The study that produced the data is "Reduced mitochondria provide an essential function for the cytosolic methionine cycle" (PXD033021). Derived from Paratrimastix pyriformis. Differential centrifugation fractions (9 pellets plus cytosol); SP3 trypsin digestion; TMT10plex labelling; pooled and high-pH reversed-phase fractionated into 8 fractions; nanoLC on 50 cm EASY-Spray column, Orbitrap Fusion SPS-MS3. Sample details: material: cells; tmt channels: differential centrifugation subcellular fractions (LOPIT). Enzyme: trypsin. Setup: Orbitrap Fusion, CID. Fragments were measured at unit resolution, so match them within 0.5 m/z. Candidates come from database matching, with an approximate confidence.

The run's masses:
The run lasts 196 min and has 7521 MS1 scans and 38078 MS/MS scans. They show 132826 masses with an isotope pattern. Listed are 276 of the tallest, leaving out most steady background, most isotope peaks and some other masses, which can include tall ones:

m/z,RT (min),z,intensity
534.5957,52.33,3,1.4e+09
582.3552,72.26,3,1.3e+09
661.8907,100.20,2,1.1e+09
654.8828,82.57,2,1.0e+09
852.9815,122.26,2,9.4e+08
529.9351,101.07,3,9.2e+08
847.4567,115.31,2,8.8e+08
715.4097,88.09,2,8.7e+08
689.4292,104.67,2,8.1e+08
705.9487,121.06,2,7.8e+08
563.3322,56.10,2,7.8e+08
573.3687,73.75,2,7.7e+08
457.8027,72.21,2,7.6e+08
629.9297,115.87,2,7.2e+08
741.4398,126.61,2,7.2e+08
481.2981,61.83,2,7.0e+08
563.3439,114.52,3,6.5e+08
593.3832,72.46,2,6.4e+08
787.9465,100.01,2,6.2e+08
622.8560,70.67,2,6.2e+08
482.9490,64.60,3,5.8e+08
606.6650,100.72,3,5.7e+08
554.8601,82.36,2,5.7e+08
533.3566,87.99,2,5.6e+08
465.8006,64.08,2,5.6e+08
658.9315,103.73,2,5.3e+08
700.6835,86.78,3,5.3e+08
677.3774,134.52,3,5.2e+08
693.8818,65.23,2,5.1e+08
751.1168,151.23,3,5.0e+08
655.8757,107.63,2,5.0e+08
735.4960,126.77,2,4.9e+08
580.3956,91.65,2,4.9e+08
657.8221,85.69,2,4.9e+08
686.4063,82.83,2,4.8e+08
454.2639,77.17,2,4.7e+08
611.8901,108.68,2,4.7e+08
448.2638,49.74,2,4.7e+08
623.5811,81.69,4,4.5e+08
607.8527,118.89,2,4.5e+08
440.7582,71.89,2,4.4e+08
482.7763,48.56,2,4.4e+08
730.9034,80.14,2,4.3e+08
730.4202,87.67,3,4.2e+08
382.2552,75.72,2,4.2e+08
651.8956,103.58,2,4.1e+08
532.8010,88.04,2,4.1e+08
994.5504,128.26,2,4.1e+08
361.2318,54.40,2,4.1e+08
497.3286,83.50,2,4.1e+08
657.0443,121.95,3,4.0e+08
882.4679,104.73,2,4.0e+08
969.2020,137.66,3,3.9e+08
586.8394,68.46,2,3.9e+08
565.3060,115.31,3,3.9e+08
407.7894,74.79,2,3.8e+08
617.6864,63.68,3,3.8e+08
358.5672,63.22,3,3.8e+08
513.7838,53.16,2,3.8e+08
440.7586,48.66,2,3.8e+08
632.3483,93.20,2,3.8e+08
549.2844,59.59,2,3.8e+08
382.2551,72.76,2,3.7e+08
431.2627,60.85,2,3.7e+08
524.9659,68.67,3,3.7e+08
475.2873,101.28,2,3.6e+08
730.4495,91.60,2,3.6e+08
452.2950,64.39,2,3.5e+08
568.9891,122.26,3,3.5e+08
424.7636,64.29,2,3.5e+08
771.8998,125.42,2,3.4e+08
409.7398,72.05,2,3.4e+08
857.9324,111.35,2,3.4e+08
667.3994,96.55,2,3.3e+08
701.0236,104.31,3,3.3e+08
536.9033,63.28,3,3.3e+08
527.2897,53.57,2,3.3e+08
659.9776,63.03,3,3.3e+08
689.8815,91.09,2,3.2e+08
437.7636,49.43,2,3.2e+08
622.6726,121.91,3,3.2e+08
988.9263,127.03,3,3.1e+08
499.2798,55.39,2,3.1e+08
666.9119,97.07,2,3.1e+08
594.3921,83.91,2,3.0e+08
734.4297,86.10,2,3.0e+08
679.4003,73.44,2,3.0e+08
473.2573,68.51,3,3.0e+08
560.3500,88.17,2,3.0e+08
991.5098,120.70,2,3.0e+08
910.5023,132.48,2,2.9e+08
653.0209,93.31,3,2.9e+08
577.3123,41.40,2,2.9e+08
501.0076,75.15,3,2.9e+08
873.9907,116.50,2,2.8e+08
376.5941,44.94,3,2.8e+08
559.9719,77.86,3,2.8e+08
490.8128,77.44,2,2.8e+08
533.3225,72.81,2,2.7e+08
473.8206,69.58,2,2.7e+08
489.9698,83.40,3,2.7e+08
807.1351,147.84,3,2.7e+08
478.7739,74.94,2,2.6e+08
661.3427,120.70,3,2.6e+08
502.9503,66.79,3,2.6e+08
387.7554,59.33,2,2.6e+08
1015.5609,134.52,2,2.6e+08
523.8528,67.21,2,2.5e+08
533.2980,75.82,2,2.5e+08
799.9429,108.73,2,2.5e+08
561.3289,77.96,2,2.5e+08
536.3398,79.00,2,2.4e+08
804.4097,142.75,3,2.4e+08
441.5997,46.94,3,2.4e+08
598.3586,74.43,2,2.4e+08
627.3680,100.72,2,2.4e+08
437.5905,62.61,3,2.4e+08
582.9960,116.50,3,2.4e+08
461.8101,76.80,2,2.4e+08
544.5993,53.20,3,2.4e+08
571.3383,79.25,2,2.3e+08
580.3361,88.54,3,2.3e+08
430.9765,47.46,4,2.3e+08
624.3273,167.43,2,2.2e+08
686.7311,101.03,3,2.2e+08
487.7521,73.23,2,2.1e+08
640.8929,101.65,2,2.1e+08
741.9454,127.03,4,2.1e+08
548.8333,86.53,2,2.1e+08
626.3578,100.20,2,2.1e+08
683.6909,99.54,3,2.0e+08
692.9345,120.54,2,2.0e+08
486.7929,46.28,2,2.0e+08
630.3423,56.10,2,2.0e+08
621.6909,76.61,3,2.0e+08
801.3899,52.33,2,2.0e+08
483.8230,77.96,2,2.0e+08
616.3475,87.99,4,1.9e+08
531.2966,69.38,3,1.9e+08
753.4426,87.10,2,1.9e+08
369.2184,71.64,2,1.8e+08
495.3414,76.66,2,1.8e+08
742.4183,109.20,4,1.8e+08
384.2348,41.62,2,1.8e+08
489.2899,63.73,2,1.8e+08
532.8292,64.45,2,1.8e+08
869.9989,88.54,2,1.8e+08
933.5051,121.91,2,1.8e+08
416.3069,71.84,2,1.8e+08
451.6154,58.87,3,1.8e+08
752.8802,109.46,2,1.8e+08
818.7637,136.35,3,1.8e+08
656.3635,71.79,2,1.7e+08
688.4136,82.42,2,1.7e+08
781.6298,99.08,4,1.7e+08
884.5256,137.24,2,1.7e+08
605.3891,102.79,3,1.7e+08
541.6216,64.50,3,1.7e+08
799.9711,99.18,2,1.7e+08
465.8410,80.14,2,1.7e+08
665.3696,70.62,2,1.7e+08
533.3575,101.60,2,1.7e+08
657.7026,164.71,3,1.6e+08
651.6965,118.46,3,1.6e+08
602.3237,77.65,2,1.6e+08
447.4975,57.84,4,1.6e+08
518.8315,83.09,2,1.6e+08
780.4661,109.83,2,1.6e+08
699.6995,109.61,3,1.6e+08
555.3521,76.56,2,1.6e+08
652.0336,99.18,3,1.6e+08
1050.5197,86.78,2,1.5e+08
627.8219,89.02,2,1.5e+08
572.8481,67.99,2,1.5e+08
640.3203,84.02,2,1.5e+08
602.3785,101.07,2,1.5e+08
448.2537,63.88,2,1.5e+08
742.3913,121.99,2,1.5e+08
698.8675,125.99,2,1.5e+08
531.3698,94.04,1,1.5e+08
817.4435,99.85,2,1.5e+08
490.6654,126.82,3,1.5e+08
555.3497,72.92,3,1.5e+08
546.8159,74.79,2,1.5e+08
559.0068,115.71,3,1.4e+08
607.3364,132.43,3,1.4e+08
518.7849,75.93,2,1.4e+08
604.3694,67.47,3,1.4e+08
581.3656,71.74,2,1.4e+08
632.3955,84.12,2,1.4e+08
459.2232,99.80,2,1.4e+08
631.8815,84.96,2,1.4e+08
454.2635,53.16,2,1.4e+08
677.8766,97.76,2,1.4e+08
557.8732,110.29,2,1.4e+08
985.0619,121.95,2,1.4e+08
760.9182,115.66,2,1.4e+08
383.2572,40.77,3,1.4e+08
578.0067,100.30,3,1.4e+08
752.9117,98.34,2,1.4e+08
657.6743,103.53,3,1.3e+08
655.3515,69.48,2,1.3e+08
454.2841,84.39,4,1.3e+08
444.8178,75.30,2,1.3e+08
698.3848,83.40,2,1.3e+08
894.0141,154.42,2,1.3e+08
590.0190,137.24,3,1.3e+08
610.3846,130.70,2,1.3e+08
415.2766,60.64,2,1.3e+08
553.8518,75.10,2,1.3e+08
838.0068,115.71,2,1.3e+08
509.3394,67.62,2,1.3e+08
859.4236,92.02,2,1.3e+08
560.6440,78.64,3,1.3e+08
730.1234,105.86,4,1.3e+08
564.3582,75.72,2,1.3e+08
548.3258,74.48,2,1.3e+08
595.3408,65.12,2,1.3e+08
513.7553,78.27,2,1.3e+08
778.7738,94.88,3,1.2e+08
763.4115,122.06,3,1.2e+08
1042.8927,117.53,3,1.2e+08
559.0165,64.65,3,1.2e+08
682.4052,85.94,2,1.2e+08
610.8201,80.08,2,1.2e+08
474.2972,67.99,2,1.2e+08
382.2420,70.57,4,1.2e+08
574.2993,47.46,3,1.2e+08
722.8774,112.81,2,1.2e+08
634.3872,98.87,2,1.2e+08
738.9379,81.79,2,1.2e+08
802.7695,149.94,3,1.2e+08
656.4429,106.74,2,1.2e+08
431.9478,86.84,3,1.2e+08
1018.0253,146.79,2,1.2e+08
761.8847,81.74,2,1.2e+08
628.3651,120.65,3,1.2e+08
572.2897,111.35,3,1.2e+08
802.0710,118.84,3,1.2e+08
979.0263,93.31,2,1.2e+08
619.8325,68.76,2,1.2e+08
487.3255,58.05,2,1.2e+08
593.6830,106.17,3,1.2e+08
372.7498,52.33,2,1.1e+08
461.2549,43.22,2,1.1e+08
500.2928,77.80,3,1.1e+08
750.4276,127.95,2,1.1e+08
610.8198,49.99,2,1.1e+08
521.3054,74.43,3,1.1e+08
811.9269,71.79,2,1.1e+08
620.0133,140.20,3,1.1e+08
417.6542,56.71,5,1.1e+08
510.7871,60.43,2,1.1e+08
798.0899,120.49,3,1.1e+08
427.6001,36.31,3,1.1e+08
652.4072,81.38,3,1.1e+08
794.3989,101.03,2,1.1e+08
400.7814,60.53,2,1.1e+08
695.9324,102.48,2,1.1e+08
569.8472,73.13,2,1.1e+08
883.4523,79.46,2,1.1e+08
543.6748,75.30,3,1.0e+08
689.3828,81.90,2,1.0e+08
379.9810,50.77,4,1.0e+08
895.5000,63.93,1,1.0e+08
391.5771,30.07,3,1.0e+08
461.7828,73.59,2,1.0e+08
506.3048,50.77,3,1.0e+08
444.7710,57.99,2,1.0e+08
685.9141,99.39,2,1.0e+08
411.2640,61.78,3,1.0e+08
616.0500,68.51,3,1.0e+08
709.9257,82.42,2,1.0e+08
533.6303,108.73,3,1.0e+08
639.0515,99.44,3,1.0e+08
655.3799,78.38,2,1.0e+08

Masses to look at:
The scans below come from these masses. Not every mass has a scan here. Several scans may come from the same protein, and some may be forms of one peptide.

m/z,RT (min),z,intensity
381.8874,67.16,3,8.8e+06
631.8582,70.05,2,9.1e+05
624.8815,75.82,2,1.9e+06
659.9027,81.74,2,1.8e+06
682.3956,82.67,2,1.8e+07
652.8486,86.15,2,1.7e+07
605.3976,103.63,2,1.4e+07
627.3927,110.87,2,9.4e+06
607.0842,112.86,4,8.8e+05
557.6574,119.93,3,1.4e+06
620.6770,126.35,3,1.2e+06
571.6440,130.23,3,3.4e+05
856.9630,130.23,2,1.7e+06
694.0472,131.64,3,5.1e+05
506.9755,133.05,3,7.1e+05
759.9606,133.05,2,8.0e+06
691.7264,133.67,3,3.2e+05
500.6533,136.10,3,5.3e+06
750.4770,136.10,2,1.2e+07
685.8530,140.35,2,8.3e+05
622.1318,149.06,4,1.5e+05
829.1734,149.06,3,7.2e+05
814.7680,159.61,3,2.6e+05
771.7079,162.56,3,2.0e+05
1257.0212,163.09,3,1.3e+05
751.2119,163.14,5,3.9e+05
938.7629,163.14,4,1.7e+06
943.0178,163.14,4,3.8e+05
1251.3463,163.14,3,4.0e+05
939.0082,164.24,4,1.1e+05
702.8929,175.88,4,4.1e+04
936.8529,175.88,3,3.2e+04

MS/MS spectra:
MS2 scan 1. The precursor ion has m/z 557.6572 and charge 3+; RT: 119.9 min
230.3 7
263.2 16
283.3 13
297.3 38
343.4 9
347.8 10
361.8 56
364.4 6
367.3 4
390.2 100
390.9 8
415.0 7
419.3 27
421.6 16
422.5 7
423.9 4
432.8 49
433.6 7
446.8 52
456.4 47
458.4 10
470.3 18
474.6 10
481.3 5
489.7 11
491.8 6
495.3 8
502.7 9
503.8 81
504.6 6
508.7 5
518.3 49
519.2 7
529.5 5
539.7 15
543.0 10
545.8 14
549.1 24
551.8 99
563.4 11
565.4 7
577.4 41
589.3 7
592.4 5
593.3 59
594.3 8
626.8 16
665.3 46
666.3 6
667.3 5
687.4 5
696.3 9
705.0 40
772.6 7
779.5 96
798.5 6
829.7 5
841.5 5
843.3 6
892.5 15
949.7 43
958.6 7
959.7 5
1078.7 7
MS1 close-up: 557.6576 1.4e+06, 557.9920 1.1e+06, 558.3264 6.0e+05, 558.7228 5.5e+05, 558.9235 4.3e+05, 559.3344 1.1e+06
Top candidate: [TMT6plex]-ILHEGLNFVRPF
Assignment confidence: very high, 99%
Protein: SPFH domain/Band 7 family protein (PAPYR_3685, A0ABQ8UNB1)
Peak labels:
263.2,y2
419.3,y3
518.3,y4
665.3,y5
949.7,y8
1078.7,y9
539.7,y9 2+
343.4,b1
456.4,b2
593.3,b3
297.3,b3 2+
361.8,b4 2+
503.8,b7 2+
577.4,b8 2+
626.8,b9 2+
705.0,b10 2+
470.3,b10 3+
502.7,b11 3+
565.4,a3
390.2,y6 2+ or b5 2+
446.8,y7 2+ or b6 2+
779.5,b5 or y6
892.5,y7 or b6
551.8,precursor-H2O 3+
519.2,y4 iso1
594.3,b3 iso1
666.3,y5 iso1

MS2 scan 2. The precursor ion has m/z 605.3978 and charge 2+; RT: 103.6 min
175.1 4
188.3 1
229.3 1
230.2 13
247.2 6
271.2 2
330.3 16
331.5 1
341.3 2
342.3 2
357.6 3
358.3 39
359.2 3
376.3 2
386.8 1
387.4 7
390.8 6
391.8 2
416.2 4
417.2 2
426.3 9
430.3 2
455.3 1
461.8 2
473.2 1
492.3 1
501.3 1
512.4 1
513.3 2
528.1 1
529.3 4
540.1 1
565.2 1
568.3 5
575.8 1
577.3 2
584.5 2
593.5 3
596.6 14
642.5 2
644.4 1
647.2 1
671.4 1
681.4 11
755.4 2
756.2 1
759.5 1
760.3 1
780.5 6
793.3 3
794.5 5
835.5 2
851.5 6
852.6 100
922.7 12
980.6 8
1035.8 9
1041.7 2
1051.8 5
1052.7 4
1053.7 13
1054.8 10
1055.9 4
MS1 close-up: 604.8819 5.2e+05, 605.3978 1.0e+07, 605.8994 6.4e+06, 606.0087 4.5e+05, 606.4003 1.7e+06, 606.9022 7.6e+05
Top candidate: [TMT6plex]-QPLIVAALR
Assignment confidence: very high, 99%
Protein: START domain-containing protein (PAPYR_6542, A0ABQ8UKN4)
Peak labels:
175.1,y1
430.3,y4
529.3,y5
642.5,y6
852.6,y8
358.3,b1
568.3,b3
681.4,b4
780.5,b5
851.5,b6
922.7,b7
1035.8,b8
271.2,y2-NH3
342.3,y3-NH3
330.3,a1
596.6,precursor-H2O 2+

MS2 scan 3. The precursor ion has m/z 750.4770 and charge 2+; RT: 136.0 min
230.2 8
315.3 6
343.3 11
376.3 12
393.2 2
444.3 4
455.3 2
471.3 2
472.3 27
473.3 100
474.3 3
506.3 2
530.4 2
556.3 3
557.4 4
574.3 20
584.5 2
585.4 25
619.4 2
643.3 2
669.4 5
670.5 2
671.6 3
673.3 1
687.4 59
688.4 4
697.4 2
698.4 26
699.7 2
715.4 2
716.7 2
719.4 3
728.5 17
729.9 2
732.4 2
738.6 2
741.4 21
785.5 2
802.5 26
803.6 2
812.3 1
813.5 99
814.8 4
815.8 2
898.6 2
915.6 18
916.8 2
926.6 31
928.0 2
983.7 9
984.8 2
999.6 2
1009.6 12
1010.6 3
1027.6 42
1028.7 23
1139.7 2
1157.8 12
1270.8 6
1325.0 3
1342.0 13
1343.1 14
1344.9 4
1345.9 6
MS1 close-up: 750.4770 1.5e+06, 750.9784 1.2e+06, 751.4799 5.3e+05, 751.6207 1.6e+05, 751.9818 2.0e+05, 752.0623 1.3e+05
Top candidate: [TMT6plex]-LELLDLTPK[TMT6plex]
Assignment confidence: very high, 99%
Protein: SPFH domain/Band 7 family protein (PAPYR_3685, A0ABQ8UNB1)
Peak labels:
376.3,y1
473.3,y2
574.3,y3
687.4,y4
802.5,y5
915.6,y6
1157.8,y8
343.3,b1
472.3,b2
585.4,b3
698.4,b4
813.5,b5
926.6,b6
1027.6,b7
669.4,y4-H2O
1139.7,y8-H2O
1009.6,b7-H2O
315.3,a1
444.3,a2
999.6,a7
741.4,precursor-H2O 2+
474.3,y2 iso1
688.4,y4 iso1
803.6,y5 iso1
916.8,y6 iso1

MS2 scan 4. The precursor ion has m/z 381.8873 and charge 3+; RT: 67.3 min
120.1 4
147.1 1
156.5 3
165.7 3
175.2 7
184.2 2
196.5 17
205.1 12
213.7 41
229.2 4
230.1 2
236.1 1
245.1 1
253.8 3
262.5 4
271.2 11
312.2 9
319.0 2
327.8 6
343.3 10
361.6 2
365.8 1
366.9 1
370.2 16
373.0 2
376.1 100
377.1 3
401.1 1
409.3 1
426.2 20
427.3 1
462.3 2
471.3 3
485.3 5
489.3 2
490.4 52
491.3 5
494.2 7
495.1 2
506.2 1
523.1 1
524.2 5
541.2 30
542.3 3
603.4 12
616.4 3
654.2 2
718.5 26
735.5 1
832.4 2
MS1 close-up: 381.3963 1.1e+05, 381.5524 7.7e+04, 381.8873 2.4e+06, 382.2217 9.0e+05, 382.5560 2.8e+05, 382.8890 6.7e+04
Top candidate: [TMT6plex]-LFLDNHR
Assignment confidence: very high, 99%
Protein: AP-2 complex subunit mu (PAPYR_3855, A0ABQ8ULR8)
Peak labels:
175.2,y1
312.2,y2
426.2,y3
213.7,y3 2+
541.2,y4
271.2,y4 2+
327.8,y5 2+
343.3,b1
490.4,b2
603.4,b3
718.5,b4
485.3,b6 2+
524.2,y4-NH3
462.3,a2
376.1,precursor-H2O 3+
120.1,immonium F
427.3,y3 iso1
491.3,b2 iso1
542.3,y4 iso1

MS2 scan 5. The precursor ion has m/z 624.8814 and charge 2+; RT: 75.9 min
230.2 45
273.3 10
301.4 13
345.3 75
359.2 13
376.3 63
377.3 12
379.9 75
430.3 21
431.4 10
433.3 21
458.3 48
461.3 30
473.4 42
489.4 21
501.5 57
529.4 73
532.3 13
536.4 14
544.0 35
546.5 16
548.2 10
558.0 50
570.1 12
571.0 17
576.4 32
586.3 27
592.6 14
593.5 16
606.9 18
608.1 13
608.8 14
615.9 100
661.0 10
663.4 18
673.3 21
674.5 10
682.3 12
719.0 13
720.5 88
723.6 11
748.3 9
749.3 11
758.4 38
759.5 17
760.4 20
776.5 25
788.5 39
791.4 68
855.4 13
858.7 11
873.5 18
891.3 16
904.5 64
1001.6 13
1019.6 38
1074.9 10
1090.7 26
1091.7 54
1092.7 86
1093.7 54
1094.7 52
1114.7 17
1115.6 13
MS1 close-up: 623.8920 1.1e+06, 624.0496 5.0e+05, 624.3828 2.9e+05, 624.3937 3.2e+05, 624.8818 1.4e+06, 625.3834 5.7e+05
Top candidate: [TMT6plex]-DLAGSSLK[TMT6plex]
Assignment confidence: very high, 99%
Protein: START domain-containing protein (PAPYR_6542, A0ABQ8UKN4)
Peak labels:
376.3,y1
489.4,y2
576.4,y3
663.4,y4
720.5,y5
791.4,y6
904.5,y7
345.3,b1
458.3,b2
529.4,b3
586.3,b4
673.3,b5
760.4,b6
873.5,b7
855.4,b7-H2O
430.3,a2
501.5,a3
615.9,precursor-H2O 2+
377.3,y1 iso1
674.5,b5 iso1

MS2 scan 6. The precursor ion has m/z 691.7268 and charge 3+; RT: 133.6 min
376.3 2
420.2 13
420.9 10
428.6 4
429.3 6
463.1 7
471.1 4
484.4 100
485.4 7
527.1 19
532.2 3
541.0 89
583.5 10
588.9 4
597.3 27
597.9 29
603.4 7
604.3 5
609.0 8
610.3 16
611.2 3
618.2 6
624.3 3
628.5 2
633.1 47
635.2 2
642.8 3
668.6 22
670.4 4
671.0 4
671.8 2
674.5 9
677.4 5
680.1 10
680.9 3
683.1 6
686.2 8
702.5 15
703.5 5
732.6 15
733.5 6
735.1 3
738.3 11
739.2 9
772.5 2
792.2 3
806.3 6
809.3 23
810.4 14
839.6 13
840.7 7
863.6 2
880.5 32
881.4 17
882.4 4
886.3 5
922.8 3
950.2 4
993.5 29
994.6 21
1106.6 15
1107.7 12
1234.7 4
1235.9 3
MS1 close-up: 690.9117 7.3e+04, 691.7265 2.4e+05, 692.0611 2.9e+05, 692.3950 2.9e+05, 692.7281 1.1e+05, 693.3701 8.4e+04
Top candidate: [TMT6plex]-LLFVHQIIAAQFC[Carbamidomethyl]QR
Assignment confidence: very high, 99%
Protein: Succinate-semialdehyde dehydrogenase, mitochondrial (PAPYR_4398, A0ABQ8UMG2)
Peak labels:
463.1,y3
610.3,y4
738.3,y5
809.3,y6
880.5,y7
993.5,y8
1106.6,y9
1234.7,y10
603.4,b3
702.5,b4
839.6,b5
420.2,b5 2+
484.4,b6 2+
541.0,b7 2+
597.3,b8 2+
633.1,b9 2+
668.6,b10 2+
732.6,b11 2+
950.2,b14 2+
674.5,a4
611.2,y4 iso1
703.5,b4 iso1
810.4,y6 iso1
840.7,b5 iso1
881.4,y7 iso1
994.6,y8 iso1
1107.7,y9 iso1
1235.9,y10 iso1

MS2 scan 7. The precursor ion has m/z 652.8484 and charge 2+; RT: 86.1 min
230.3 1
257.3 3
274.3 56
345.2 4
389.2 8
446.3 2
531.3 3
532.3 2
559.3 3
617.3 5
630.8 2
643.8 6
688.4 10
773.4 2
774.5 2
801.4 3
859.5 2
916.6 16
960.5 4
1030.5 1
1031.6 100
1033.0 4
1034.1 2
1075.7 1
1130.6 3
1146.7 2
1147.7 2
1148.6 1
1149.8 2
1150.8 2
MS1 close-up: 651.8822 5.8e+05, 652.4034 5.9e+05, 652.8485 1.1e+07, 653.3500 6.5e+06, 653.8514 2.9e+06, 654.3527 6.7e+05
Top candidate: [TMT6plex]-DTLELDDVR
Assignment confidence: very high, 99%
Protein: AP-2 complex subunit mu (PAPYR_3855, A0ABQ8ULR8)
Peak labels:
274.3,y2
389.2,y3
617.3,y5
859.5,y7
960.5,y8
345.2,b1
446.3,b2
559.3,b3
688.4,b4
801.4,b5
916.6,b6
1031.6,b7
1130.6,b8
257.3,y2-NH3
531.3,a3
773.4,a5
643.8,precursor-H2O 2+

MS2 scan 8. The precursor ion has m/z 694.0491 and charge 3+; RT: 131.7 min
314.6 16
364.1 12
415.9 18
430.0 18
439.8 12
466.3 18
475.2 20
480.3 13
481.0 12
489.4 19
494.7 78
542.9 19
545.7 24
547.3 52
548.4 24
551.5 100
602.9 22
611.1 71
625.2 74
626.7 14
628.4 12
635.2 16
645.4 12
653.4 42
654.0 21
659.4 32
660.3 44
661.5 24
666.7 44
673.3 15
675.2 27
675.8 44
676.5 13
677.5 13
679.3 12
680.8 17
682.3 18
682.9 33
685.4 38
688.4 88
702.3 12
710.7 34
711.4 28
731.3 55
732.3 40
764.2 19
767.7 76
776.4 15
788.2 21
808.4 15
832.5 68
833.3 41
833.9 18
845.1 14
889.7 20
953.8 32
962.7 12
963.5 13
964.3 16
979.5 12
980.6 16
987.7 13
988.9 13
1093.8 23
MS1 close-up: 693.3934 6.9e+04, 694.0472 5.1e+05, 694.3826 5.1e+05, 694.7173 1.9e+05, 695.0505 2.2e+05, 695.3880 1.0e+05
Top candidate: [TMT6plex]-RIEVMENFTALMLQR
Assignment confidence: very high, 99%
Protein: Succinate-semialdehyde dehydrogenase, mitochondrial (PAPYR_4398, A0ABQ8UMG2)
Peak labels:
547.3,y4
660.3,y5
731.3,y6
832.5,y7
979.5,y8
677.5,y11 2+
628.4,b3
430.0,b5 2+
987.7,b6
551.5,b7 2+
625.2,b8 2+
675.8,b9 2+
710.7,b10 2+
767.7,b11 2+
889.7,b13 2+
953.8,b14 2+
688.4,precursor-H2O 3+
548.4,y4 iso1
661.5,y5 iso1
833.3,y7 iso1

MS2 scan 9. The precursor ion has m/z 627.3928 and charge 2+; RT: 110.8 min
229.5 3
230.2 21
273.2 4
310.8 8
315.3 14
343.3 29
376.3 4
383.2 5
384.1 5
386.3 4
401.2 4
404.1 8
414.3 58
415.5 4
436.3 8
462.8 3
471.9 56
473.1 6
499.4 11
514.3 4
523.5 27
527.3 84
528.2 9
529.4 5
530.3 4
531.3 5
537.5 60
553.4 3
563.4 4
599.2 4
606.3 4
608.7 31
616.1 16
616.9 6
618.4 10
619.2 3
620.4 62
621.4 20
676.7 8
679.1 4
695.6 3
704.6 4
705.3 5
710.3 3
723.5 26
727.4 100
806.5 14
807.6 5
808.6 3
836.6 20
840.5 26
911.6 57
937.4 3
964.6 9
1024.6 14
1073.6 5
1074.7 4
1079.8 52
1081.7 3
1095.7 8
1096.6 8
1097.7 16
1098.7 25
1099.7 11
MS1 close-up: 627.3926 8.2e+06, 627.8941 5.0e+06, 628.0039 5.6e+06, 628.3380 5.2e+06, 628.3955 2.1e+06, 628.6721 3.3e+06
Top candidate: [TMT6plex]-LAIPVIQDR
Assignment confidence: very high, 99%
Protein: Succinate-semialdehyde dehydrogenase, mitochondrial (PAPYR_4398, A0ABQ8UMG2)
Peak labels:
531.3,y4
727.4,y6
840.5,y7
911.6,y8
343.3,b1
414.3,b2
527.3,b3
723.5,b5
836.6,b6
964.6,b7
1079.8,b8
273.2,y2-NH3
401.2,y3-NH3
514.3,y4-NH3
315.3,a1
386.3,a2
499.4,a3
695.6,a5
618.4,precursor-H2O 2+
415.5,b2 iso1
528.2,b3 iso1

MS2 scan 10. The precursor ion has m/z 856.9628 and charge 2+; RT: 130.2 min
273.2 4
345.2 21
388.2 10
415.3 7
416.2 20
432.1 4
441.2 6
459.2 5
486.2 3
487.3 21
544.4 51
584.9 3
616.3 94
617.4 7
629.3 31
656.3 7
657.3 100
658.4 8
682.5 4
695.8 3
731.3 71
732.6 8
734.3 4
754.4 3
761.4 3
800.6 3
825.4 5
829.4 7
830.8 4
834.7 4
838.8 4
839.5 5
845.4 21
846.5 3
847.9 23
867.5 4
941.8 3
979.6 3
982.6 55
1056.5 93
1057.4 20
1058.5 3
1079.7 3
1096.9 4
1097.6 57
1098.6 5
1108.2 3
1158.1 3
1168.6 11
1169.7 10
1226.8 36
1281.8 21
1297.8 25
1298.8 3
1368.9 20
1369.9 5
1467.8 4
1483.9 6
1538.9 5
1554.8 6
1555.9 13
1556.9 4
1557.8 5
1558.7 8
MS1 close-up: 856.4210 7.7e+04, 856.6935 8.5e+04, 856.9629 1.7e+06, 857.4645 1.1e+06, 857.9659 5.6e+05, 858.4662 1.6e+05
Top candidate: [TMT6plex]-DAAGLPIDDALWAR
Assignment confidence: very high, 99%
Protein: Cilia- and flagella-associated protein 43 (PAPYR_3957, A0ABQ8UL20)
Peak labels:
432.1,y3
616.3,y5
731.3,y6
1056.5,y9
1226.8,y11
1297.8,y12
1368.9,y13
345.2,b1
416.2,b2
487.3,b3
544.4,b4
657.3,b5
754.4,b6
867.5,b7
982.6,b8
1097.6,b9
1168.6,b10
1281.8,b11
1467.8,b12
1538.9,b13
829.4,y7-NH3
1079.7,b9-H2O
388.2,a2
459.2,a3
629.3,a5
839.5,a7
847.9,precursor-H2O 2+
617.4,y5 iso1
658.4,b5 iso1
1057.4,y9 iso1
1098.6,b9 iso1
1298.8,y12 iso1
1369.9,y13 iso1

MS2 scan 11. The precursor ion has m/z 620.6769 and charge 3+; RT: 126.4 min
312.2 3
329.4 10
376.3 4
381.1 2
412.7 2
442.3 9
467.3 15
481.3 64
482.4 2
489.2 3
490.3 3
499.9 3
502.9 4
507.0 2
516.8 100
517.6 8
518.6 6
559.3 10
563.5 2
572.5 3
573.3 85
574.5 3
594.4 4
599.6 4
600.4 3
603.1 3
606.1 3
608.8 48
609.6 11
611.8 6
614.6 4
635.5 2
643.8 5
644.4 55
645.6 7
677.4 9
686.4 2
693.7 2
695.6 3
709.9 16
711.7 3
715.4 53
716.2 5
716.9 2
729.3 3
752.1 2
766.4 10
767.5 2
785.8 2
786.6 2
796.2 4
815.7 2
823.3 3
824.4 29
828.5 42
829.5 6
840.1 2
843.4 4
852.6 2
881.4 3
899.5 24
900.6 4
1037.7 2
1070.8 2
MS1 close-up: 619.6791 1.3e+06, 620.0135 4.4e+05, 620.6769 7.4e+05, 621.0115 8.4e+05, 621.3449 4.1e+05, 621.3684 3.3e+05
Top candidate: [TMT6plex]-YGLNFHAIAAMIPGR
Assignment confidence: very high, 99%
Protein: Uncharacterized protein (PAPYR_2587, A0ABQ8USS2)
Peak labels:
329.4,y3
442.3,y4
573.3,y5
715.4,y7
828.5,y8
899.5,y9
563.5,b3
677.4,b4
824.4,b5
481.3,b6 2+
516.8,b7 2+
608.8,b9 2+
709.9,b11 2+
766.4,b12 2+
312.2,y3-NH3
644.4,y6 or b10 2+
574.5,y5 iso1
716.2,y7 iso1
829.5,y8 iso1
900.6,y9 iso1

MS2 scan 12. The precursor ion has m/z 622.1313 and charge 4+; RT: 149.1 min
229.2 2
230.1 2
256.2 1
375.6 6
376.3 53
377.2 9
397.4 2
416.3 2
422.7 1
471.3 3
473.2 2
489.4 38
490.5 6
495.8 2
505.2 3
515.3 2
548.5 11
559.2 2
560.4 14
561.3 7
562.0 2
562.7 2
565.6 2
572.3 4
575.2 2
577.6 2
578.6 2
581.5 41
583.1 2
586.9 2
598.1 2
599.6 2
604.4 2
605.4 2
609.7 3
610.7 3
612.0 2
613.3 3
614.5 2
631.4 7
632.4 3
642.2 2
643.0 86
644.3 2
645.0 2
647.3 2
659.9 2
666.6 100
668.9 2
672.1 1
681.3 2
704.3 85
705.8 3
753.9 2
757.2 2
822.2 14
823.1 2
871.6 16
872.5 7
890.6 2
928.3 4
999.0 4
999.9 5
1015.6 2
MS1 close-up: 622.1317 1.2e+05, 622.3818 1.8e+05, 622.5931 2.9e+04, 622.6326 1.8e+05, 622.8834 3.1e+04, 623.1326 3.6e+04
Top candidate: [TMT6plex]-GSC[Carbamidomethyl]LIEK[TMT6plex]PVAEVLAALK[TMT6plex]
Assignment confidence: very high, 99%
Protein: START domain-containing protein (PAPYR_6542, A0ABQ8UKN4)
Peak labels:
376.3,y1
489.4,y2
560.4,y3
631.4,y4
822.2,b11 2+
871.6,b12 2+
928.3,b13 2+
999.0,b15 2+
471.3,y2-H2O
377.2,y1 iso1
490.5,y2 iso1
632.4,y4 iso1

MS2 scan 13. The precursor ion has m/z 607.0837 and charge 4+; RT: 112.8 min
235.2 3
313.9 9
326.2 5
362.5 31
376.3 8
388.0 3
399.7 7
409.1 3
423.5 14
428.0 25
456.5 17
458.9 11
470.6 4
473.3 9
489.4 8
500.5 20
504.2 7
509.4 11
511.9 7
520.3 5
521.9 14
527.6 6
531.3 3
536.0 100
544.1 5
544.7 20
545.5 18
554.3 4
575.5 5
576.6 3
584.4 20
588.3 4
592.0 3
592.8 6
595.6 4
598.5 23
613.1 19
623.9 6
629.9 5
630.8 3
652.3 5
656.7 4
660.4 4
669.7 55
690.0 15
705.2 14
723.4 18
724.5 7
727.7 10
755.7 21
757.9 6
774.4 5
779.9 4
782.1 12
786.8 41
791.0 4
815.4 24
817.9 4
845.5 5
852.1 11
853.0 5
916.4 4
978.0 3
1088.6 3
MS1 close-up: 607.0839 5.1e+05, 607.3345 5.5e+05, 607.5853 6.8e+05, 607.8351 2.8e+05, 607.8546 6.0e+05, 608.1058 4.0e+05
Top candidate: [TMT6plex]-MGLENAATALGQQGMPHIK[TMT6plex]
Assignment confidence: very high, 99%
Protein: Uncharacterized protein (PAPYR_2587, A0ABQ8USS2)
Peak labels:
376.3,y1
489.4,y2
313.9,y3 2+
723.4,y4
362.5,y4 2+
428.0,y5 2+
456.5,y6 2+
584.4,y8 2+
613.1,y9 2+
669.7,y10 2+
705.2,y11 2+
755.7,y12 2+
791.0,y13 2+
531.3,b3
660.4,b4
774.4,b5
845.5,b6
423.5,b6 2+
916.4,b7
458.9,b7 2+
509.4,b8 2+
1088.6,b9
544.7,b9 2+
629.9,b11 2+
757.9,b13 2+
786.8,b14 2+
852.1,b15 2+
782.1,y13-H2O 2+
536.0,b9-H2O 2+
724.5,y4 iso1

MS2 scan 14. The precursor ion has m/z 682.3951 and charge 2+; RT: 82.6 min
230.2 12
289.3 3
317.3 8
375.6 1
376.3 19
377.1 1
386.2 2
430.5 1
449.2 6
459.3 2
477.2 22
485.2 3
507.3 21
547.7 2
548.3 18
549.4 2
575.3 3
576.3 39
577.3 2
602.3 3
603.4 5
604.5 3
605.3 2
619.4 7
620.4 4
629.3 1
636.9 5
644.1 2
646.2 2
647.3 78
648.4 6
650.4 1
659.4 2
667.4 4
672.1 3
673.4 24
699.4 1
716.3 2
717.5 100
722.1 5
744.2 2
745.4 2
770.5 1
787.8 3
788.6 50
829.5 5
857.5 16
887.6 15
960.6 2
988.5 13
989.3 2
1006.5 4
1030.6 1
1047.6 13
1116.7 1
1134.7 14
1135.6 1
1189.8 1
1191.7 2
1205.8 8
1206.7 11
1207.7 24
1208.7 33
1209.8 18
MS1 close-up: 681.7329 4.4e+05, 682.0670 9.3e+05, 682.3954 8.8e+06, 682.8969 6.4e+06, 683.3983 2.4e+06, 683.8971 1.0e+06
Top candidate: [TMT6plex]-SC[Carbamidomethyl]VAPIMK[TMT6plex]
Assignment confidence: very high, 99%
Protein: Succinate-semialdehyde dehydrogenase, mitochondrial (PAPYR_4398, A0ABQ8UMG2)
Peak labels:
376.3,y1
507.3,y2
620.4,y3
717.5,y4
788.6,y5
887.6,y6
1047.6,y7
317.3,b1
477.2,b2
576.3,b3
647.3,b4
857.5,b6
988.5,b7
602.3,y3-H2O
603.4,y3-NH3
459.3,b2-H2O
629.3,b4-H2O
289.3,a1
449.2,a2
548.3,a3
619.4,a4
829.5,a6
673.4,precursor-H2O 2+
577.3,b3 iso1
648.4,b4 iso1
989.3,b7 iso1

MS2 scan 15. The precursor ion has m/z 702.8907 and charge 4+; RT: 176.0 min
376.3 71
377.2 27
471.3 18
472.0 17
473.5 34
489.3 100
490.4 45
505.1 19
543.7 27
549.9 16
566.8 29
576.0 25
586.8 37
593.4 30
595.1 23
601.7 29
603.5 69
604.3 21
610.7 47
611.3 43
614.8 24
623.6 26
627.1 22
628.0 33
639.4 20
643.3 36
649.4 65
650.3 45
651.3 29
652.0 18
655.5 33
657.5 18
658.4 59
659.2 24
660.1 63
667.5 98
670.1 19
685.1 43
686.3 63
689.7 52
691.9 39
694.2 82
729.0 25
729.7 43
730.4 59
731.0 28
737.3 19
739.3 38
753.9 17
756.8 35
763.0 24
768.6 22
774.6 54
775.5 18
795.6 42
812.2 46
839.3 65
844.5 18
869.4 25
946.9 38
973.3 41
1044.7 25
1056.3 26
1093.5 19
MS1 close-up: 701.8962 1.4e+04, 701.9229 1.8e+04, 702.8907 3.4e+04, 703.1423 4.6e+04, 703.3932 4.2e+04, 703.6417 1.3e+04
Top candidate: [TMT6plex]-AAVYEVDDLLSALSNTAQTQLK[TMT6plex]
Assignment confidence: high, 90%
Protein: SPFH domain/Band 7 family protein (PAPYR_3685, A0ABQ8UNB1)
Peak labels:
376.3,y1
489.3,y2
471.3,b3
739.3,b12 2+
795.6,b13 2+
839.3,b14 2+
946.9,b16 2+
844.5,b6-H2O
490.4,y2 iso1

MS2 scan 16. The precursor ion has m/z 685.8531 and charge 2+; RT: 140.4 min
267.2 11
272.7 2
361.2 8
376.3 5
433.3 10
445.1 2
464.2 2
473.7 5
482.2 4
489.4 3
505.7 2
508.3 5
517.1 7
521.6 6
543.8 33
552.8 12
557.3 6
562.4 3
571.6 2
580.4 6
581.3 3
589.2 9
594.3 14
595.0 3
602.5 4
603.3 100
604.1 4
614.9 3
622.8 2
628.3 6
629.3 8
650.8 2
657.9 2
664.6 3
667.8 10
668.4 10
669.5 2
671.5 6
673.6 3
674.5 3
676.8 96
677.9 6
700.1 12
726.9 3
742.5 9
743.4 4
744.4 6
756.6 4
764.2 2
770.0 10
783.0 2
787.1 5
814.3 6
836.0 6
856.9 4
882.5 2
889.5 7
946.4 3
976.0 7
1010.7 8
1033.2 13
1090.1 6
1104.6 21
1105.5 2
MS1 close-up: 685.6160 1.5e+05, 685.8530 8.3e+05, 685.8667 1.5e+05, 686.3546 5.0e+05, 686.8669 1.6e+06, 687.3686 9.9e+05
Top candidate: [TMT6plex]-MPVANFGSATF
Assignment confidence: very high, 99%
Protein: AP-2 complex subunit mu (PAPYR_3855, A0ABQ8ULR8)
Peak labels:
267.2,y2
482.2,y5
629.3,y6
814.3,y8
361.2,b1
557.3,b3
742.5,b5
889.5,b6
1104.6,b9
464.2,y5-H2O
676.8,precursor-H2O 2+
1105.5,b9 iso1

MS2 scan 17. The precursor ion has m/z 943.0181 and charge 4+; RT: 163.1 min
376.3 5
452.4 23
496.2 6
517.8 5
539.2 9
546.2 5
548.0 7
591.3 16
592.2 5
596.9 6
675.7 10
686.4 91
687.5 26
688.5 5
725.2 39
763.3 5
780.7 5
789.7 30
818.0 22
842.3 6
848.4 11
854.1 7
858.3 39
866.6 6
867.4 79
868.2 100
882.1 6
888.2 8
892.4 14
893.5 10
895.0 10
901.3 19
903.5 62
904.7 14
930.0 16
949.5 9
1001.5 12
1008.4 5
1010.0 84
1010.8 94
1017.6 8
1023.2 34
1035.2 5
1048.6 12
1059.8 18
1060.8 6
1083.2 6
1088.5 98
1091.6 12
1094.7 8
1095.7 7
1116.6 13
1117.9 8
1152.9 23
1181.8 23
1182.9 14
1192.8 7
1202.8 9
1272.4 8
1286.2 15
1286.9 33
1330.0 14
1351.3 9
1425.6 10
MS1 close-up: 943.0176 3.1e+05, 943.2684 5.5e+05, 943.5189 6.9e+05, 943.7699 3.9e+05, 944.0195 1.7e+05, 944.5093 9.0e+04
Top candidate: [TMT6plex]-FPLVPPTLSPAVEGVPEVGETTITGM[Oxidation]PTNSQK[TMT6plex] as its M+1 isotope
Assignment confidence: high, 85%
Close rivals: [TMT6plex]-FPLVPPTLSPAVEGVP[Oxidation]EVGETTITGMPTNSQK[TMT6plex] as its M+1 isotope, very low, 5%
Protein: Ribosome biogenesis protein YTM1 (PAPYR_5382, A0ABQ8UKU6)
Peak labels (first sequence):
376.3,y1
591.3,y3
903.5,y6
452.4,y6 2+
686.4,b4
1094.7,b8
1181.8,b9
675.7,b11 2+
725.2,b12 2+
789.7,b13 2+
818.0,b14 2+ or y13-H2O 2+
592.2,y3 iso1
687.5,b4 iso1
904.7,y6 iso1
1095.7,b8 iso1
1182.9,b9 iso1

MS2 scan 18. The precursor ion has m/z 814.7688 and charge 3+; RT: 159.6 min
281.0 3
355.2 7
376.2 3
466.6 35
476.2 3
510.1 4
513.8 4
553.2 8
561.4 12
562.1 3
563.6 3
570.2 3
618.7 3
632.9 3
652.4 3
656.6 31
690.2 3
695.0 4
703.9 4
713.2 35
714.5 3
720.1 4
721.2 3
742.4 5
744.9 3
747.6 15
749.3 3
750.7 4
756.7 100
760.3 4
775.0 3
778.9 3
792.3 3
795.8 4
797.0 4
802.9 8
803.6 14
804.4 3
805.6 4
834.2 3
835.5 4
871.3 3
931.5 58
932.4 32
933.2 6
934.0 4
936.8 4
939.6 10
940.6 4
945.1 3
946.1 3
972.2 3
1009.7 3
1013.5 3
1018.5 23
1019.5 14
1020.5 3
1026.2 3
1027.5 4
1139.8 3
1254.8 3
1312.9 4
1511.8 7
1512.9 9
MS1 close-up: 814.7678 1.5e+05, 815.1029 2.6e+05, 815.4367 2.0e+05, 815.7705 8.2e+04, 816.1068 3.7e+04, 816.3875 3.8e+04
Top candidate: [TMT6plex]-VFSQTFSLDGLSPPLASSFGR
Assignment confidence: very high, 99%
Protein: Transmembrane protein 62 (PAPYR_12401, A0ABQ8U1Y3)
Peak labels:
553.2,y5
931.5,y9
1018.5,y10
652.4,y13 2+
476.2,b2
939.6,b6
1139.8,b8
1254.8,b9
656.6,b10 2+
713.2,b11 2+
1511.8,b12
756.7,b12 2+
561.4,b8-H2O 2+
747.6,b12-H2O 2+
466.6,y9 2+ or y4
932.4,y9 iso1
1019.5,y10 iso1

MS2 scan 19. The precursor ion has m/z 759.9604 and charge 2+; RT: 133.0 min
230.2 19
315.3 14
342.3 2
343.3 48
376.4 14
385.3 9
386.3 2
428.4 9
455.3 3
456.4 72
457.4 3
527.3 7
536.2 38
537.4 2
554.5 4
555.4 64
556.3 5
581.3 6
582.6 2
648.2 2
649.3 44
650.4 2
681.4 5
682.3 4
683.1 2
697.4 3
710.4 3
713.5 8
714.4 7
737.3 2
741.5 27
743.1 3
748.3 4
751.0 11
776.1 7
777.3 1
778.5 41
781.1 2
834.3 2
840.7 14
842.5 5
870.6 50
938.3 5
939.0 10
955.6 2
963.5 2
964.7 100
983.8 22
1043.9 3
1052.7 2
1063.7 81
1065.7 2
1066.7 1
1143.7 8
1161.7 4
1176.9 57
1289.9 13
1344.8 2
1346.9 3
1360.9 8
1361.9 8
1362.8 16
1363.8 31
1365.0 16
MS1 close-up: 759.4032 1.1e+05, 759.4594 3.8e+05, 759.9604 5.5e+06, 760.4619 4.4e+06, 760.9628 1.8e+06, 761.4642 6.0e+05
Top candidate: [TMT6plex]-LIVWEIC[Carbamidomethyl]K[TMT6plex]
Assignment confidence: very high, 99%
Protein: Succinate-semialdehyde dehydrogenase, mitochondrial (PAPYR_4398, A0ABQ8UMG2)
Peak labels:
376.4,y1
536.2,y2
649.3,y3
778.5,y4
964.7,y5
1063.7,y6
1176.9,y7
343.3,b1
456.4,b2
555.4,b3
741.5,b4
870.6,b5
983.8,b6
1143.7,b7
315.3,a1
428.4,a2
527.3,a3
713.5,a4
751.0,precursor-H2O 2+
457.4,b2 iso1
556.3,b3 iso1
650.4,y3 iso1

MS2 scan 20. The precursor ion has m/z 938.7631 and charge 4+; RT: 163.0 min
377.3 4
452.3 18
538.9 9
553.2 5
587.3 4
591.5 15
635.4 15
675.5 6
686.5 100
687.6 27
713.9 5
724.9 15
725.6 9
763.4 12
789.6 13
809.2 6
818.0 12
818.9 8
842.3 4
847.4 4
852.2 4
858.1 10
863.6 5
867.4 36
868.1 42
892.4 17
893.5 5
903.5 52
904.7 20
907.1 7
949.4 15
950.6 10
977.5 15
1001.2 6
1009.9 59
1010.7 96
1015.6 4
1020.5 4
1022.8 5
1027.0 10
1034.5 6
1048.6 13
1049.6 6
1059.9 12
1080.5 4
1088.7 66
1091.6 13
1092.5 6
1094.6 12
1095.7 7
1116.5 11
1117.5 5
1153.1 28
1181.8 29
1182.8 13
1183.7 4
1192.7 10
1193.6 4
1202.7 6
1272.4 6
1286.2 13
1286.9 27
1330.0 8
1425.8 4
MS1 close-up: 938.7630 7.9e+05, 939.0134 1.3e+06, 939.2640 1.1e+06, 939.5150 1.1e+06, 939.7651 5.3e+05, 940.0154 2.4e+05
Top candidate: [TMT6plex]-FPLVPPTLSPAVEGVPEVGETTITGMPTNSQK[TMT6plex]
Assignment confidence: high, 90%
Protein: Ribosome biogenesis protein YTM1 (PAPYR_5382, A0ABQ8UKU6)
Peak labels:
591.5,y3
903.5,y6
452.3,y6 2+
1034.5,y7
1091.6,y8
1192.7,y9
1009.9,y17 2+
1059.9,y18 2+
1153.1,y20 2+
1286.2,y23 2+
1330.0,y24 2+
377.3,b1
587.3,b3
686.5,b4
1094.6,b8
1181.8,b9
818.0,b14 2+
1001.2,y17-H2O 2+
907.1,b16-H2O 2+
789.6,b13 2+ or y5-NH3
687.6,b4 iso1
904.7,y6 iso1
1092.5,y8 iso1
1095.7,b8 iso1
1182.8,b9 iso1
1193.6,y9 iso1

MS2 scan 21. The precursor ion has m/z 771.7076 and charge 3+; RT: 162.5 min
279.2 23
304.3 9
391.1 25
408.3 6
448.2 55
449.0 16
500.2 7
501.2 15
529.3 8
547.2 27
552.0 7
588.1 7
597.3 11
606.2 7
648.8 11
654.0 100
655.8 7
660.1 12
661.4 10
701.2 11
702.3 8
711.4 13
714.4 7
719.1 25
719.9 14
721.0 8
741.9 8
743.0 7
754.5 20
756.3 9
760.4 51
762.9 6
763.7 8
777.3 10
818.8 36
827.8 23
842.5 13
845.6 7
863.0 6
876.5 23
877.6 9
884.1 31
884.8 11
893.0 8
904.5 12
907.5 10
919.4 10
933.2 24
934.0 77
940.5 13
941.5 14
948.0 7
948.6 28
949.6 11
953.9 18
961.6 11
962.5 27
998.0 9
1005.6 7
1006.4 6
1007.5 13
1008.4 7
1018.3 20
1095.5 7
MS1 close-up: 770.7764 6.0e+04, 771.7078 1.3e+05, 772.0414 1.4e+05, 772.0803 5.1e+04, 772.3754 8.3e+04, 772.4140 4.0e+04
Top candidate: [TMT6plex]-QVDEAFC[Carbamidomethyl]NLMSELVGSER
Assignment confidence: very high, 99%
Protein: RING-type E3 ubiquitin transferase (PAPYR_8534, A0ABQ8UAG5)
Peak labels:
304.3,y2
391.1,y3
448.2,y4
547.2,y5
660.1,y6
876.5,y8
1007.5,y9
701.2,b4
919.4,b6
654.0,b9 2+
827.8,b12 2+
884.1,b13 2+
1005.6,b16 2+
529.3,y5-H2O
877.6,y8 iso1
1008.4,y9 iso1

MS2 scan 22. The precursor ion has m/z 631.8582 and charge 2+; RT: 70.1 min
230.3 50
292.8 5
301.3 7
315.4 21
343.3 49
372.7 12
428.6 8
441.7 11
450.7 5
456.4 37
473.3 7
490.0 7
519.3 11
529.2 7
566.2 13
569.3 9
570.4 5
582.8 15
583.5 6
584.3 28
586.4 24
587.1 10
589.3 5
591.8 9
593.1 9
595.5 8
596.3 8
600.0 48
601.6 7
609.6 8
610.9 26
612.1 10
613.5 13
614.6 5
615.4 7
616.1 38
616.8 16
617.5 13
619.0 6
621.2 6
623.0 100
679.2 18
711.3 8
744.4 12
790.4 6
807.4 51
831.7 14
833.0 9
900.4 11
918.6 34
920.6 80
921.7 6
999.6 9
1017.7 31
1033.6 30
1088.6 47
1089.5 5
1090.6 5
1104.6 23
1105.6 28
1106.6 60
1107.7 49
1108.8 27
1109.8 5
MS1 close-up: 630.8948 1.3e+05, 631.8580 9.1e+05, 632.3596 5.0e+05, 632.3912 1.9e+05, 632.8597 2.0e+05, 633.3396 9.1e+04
Top candidate: [TMT6plex]-LLQC[Carbamidomethyl]SSVAR
Assignment confidence: very high, 99%
Protein: GMP-PDE (PAPYR_1839, A0ABQ8UT55)
Peak labels:
519.3,y5
807.4,y7
920.6,y8
343.3,b1
456.4,b2
584.3,b3
744.4,b4
918.6,b6
1017.7,b7
1088.6,b8
790.4,y7-NH3
999.6,b7-H2O
315.4,a1
623.0,precursor-H2O 2+
921.7,y8 iso1
1089.5,b8 iso1

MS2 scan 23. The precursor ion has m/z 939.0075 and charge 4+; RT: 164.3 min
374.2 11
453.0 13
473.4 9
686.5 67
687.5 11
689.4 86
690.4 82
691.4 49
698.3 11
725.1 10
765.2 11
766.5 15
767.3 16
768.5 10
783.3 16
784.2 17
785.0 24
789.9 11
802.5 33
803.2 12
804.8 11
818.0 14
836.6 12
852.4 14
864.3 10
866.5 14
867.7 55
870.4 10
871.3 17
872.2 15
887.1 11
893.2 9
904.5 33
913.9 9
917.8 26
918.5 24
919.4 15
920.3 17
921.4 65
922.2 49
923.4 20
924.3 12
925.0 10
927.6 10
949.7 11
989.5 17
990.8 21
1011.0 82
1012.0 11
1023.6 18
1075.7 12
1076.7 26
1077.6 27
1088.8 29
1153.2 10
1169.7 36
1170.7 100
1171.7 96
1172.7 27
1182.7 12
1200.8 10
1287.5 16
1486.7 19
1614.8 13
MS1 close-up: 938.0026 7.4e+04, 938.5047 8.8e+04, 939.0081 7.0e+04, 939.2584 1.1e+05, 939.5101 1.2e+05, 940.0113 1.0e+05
Top candidate: [TMT6plex]-FPLVPPTLSPAVEGVPEVGETTITGMPTN[Deamidated]SQK[TMT6plex]
Assignment confidence: very low, 35%
Close rivals: [TMT6plex]-FPLVPPTLSPAVEGVPEVGETTITGMPTNSQ[Deamidated]K[TMT6plex], very low, 25%
Protein: Ribosome biogenesis protein YTM1 (PAPYR_5382, A0ABQ8UKU6), if the peptide is right
Peak labels (first sequence):
904.5,y6
453.0,y6 2+
1011.0,y17 2+
1088.8,y19 2+
1153.2,y20 2+
686.5,b4
867.7,b15 2+
689.4,y4-NH3
1076.7,b8-H2O
687.5,b4 iso1

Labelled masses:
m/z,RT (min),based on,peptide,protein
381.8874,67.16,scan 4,[TMT6plex]-LFLDNHR,AP-2 complex subunit mu (A0ABQ8ULR8)
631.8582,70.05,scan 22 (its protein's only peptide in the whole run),[TMT6plex]-LLQC[Carbamidomethyl]SSVAR,GMP-PDE (A0ABQ8UT55) (rests on one peptide)
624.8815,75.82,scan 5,[TMT6plex]-DLAGSSLK[TMT6plex],START domain-containing protein (A0ABQ8UKN4)
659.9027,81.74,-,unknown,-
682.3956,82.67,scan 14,[TMT6plex]-SC[Carbamidomethyl]VAPIMK[TMT6plex],"Succinate-semialdehyde dehydrogenase, mitochondrial (A0ABQ8UMG2)"
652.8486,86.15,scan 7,[TMT6plex]-DTLELDDVR,AP-2 complex subunit mu (A0ABQ8ULR8)
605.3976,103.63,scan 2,[TMT6plex]-QPLIVAALR,START domain-containing protein (A0ABQ8UKN4)
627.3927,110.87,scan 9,[TMT6plex]-LAIPVIQDR,"Succinate-semialdehyde dehydrogenase, mitochondrial (A0ABQ8UMG2)"
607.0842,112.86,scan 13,[TMT6plex]-MGLENAATALGQQGMPHIK[TMT6plex],Uncharacterized protein (A0ABQ8USS2)
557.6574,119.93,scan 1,[TMT6plex]-ILHEGLNFVRPF,SPFH domain/Band 7 family protein (A0ABQ8UNB1)
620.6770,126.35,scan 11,[TMT6plex]-YGLNFHAIAAMIPGR,Uncharacterized protein (A0ABQ8USS2)
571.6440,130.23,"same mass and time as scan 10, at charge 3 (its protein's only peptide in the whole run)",[TMT6plex]-DAAGLPIDDALWAR,Cilia- and flagella-associated protein 43 (A0ABQ8UL20) (rests on one peptide)
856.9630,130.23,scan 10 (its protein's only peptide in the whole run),[TMT6plex]-DAAGLPIDDALWAR,Cilia- and flagella-associated protein 43 (A0ABQ8UL20) (rests on one peptide)
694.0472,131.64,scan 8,[TMT6plex]-RIEVMENFTALMLQR,"Succinate-semialdehyde dehydrogenase, mitochondrial (A0ABQ8UMG2)"
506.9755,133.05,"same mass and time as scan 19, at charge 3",[TMT6plex]-LIVWEIC[Carbamidomethyl]K[TMT6plex],"Succinate-semialdehyde dehydrogenase, mitochondrial (A0ABQ8UMG2)"
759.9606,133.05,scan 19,[TMT6plex]-LIVWEIC[Carbamidomethyl]K[TMT6plex],"Succinate-semialdehyde dehydrogenase, mitochondrial (A0ABQ8UMG2)"
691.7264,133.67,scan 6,[TMT6plex]-LLFVHQIIAAQFC[Carbamidomethyl]QR,"Succinate-semialdehyde dehydrogenase, mitochondrial (A0ABQ8UMG2)"
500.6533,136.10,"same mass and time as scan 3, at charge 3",[TMT6plex]-LELLDLTPK[TMT6plex],SPFH domain/Band 7 family protein (A0ABQ8UNB1)
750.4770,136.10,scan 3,[TMT6plex]-LELLDLTPK[TMT6plex],SPFH domain/Band 7 family protein (A0ABQ8UNB1)
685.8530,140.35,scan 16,[TMT6plex]-MPVANFGSATF,AP-2 complex subunit mu (A0ABQ8ULR8)
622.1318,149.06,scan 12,[TMT6plex]-GSC[Carbamidomethyl]LIEK[TMT6plex]PVAEVLAALK[TMT6plex],START domain-containing protein (A0ABQ8UKN4)
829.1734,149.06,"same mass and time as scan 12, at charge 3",[TMT6plex]-GSC[Carbamidomethyl]LIEK[TMT6plex]PVAEVLAALK[TMT6plex],START domain-containing protein (A0ABQ8UKN4)
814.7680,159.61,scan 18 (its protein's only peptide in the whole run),[TMT6plex]-VFSQTFSLDGLSPPLASSFGR,Transmembrane protein 62 (A0ABQ8U1Y3) (rests on one peptide)
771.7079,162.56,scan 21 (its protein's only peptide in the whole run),[TMT6plex]-QVDEAFC[Carbamidomethyl]NLMSELVGSER,RING-type E3 ubiquitin transferase (A0ABQ8UAG5) (rests on one peptide)
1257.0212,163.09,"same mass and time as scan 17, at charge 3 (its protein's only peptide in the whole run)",[TMT6plex]-FPLVPPTLSPAVEGVPEVGETTITGM[Oxidation]PTNSQK[TMT6plex] as its M+1 isotope (site uncertain),Ribosome biogenesis protein YTM1 (A0ABQ8UKU6) (rests on one peptide)
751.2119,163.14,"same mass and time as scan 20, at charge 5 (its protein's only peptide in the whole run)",[TMT6plex]-FPLVPPTLSPAVEGVPEVGETTITGMPTNSQK[TMT6plex],Ribosome biogenesis protein YTM1 (A0ABQ8UKU6) (rests on one peptide)
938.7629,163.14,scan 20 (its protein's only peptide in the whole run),[TMT6plex]-FPLVPPTLSPAVEGVPEVGETTITGMPTNSQK[TMT6plex],Ribosome biogenesis protein YTM1 (A0ABQ8UKU6) (rests on one peptide)
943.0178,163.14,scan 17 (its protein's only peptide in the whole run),[TMT6plex]-FPLVPPTLSPAVEGVPEVGETTITGM[Oxidation]PTNSQK[TMT6plex] as its M+1 isotope (site uncertain),Ribosome biogenesis protein YTM1 (A0ABQ8UKU6) (rests on one peptide)
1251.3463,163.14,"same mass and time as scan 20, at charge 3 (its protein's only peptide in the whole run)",[TMT6plex]-FPLVPPTLSPAVEGVPEVGETTITGMPTNSQK[TMT6plex],Ribosome biogenesis protein YTM1 (A0ABQ8UKU6) (rests on one peptide)
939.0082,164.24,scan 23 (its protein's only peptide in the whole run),[TMT6plex]-FPLVPPTLSPAVEGVPEVGETTITGMPTN[Deamidated]SQK[TMT6plex] (only a guess),"Ribosome biogenesis protein YTM1 (A0ABQ8UKU6), if the peptide is right (rests on one peptide)"
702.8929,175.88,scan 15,[TMT6plex]-AAVYEVDDLLSALSNTAQTQLK[TMT6plex],SPFH domain/Band 7 family protein (A0ABQ8UNB1)
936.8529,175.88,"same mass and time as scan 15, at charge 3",[TMT6plex]-AAVYEVDDLLSALSNTAQTQLK[TMT6plex],SPFH domain/Band 7 family protein (A0ABQ8UNB1)

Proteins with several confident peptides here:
- Scans 1, 3 and 15: 3 peptides of SPFH domain/Band 7 family protein (PAPYR_3685, A0ABQ8UNB1). These scans cover residues 48-59, 126-147 and 187-195 of its 381 residues.
- Scans 2, 5 and 12: 3 peptides of START domain-containing protein (PAPYR_6542, A0ABQ8UKN4). These scans cover residues 36-43, 47-63 and 182-190 of its 196 residues.
- Scans 4, 7 and 16: 3 peptides of AP-2 complex subunit mu (PAPYR_3855, A0ABQ8ULR8). These scans cover residues 44-54, 213-219 and 232-240 of its 499 residues.
- Scans 6, 8, 9, 14 and 19: 5 peptides of Succinate-semialdehyde dehydrogenase, mitochondrial (PAPYR_4398, A0ABQ8UMG2). These scans cover residues 39-47, 120-134, 141-148, 261-268 and 341-355 of its 559 residues.
- Scans 11 and 13: 2 peptides of Uncharacterized protein (PAPYR_2587, A0ABQ8USS2). These scans cover residues 136-150 and 170-188 of its 720 residues.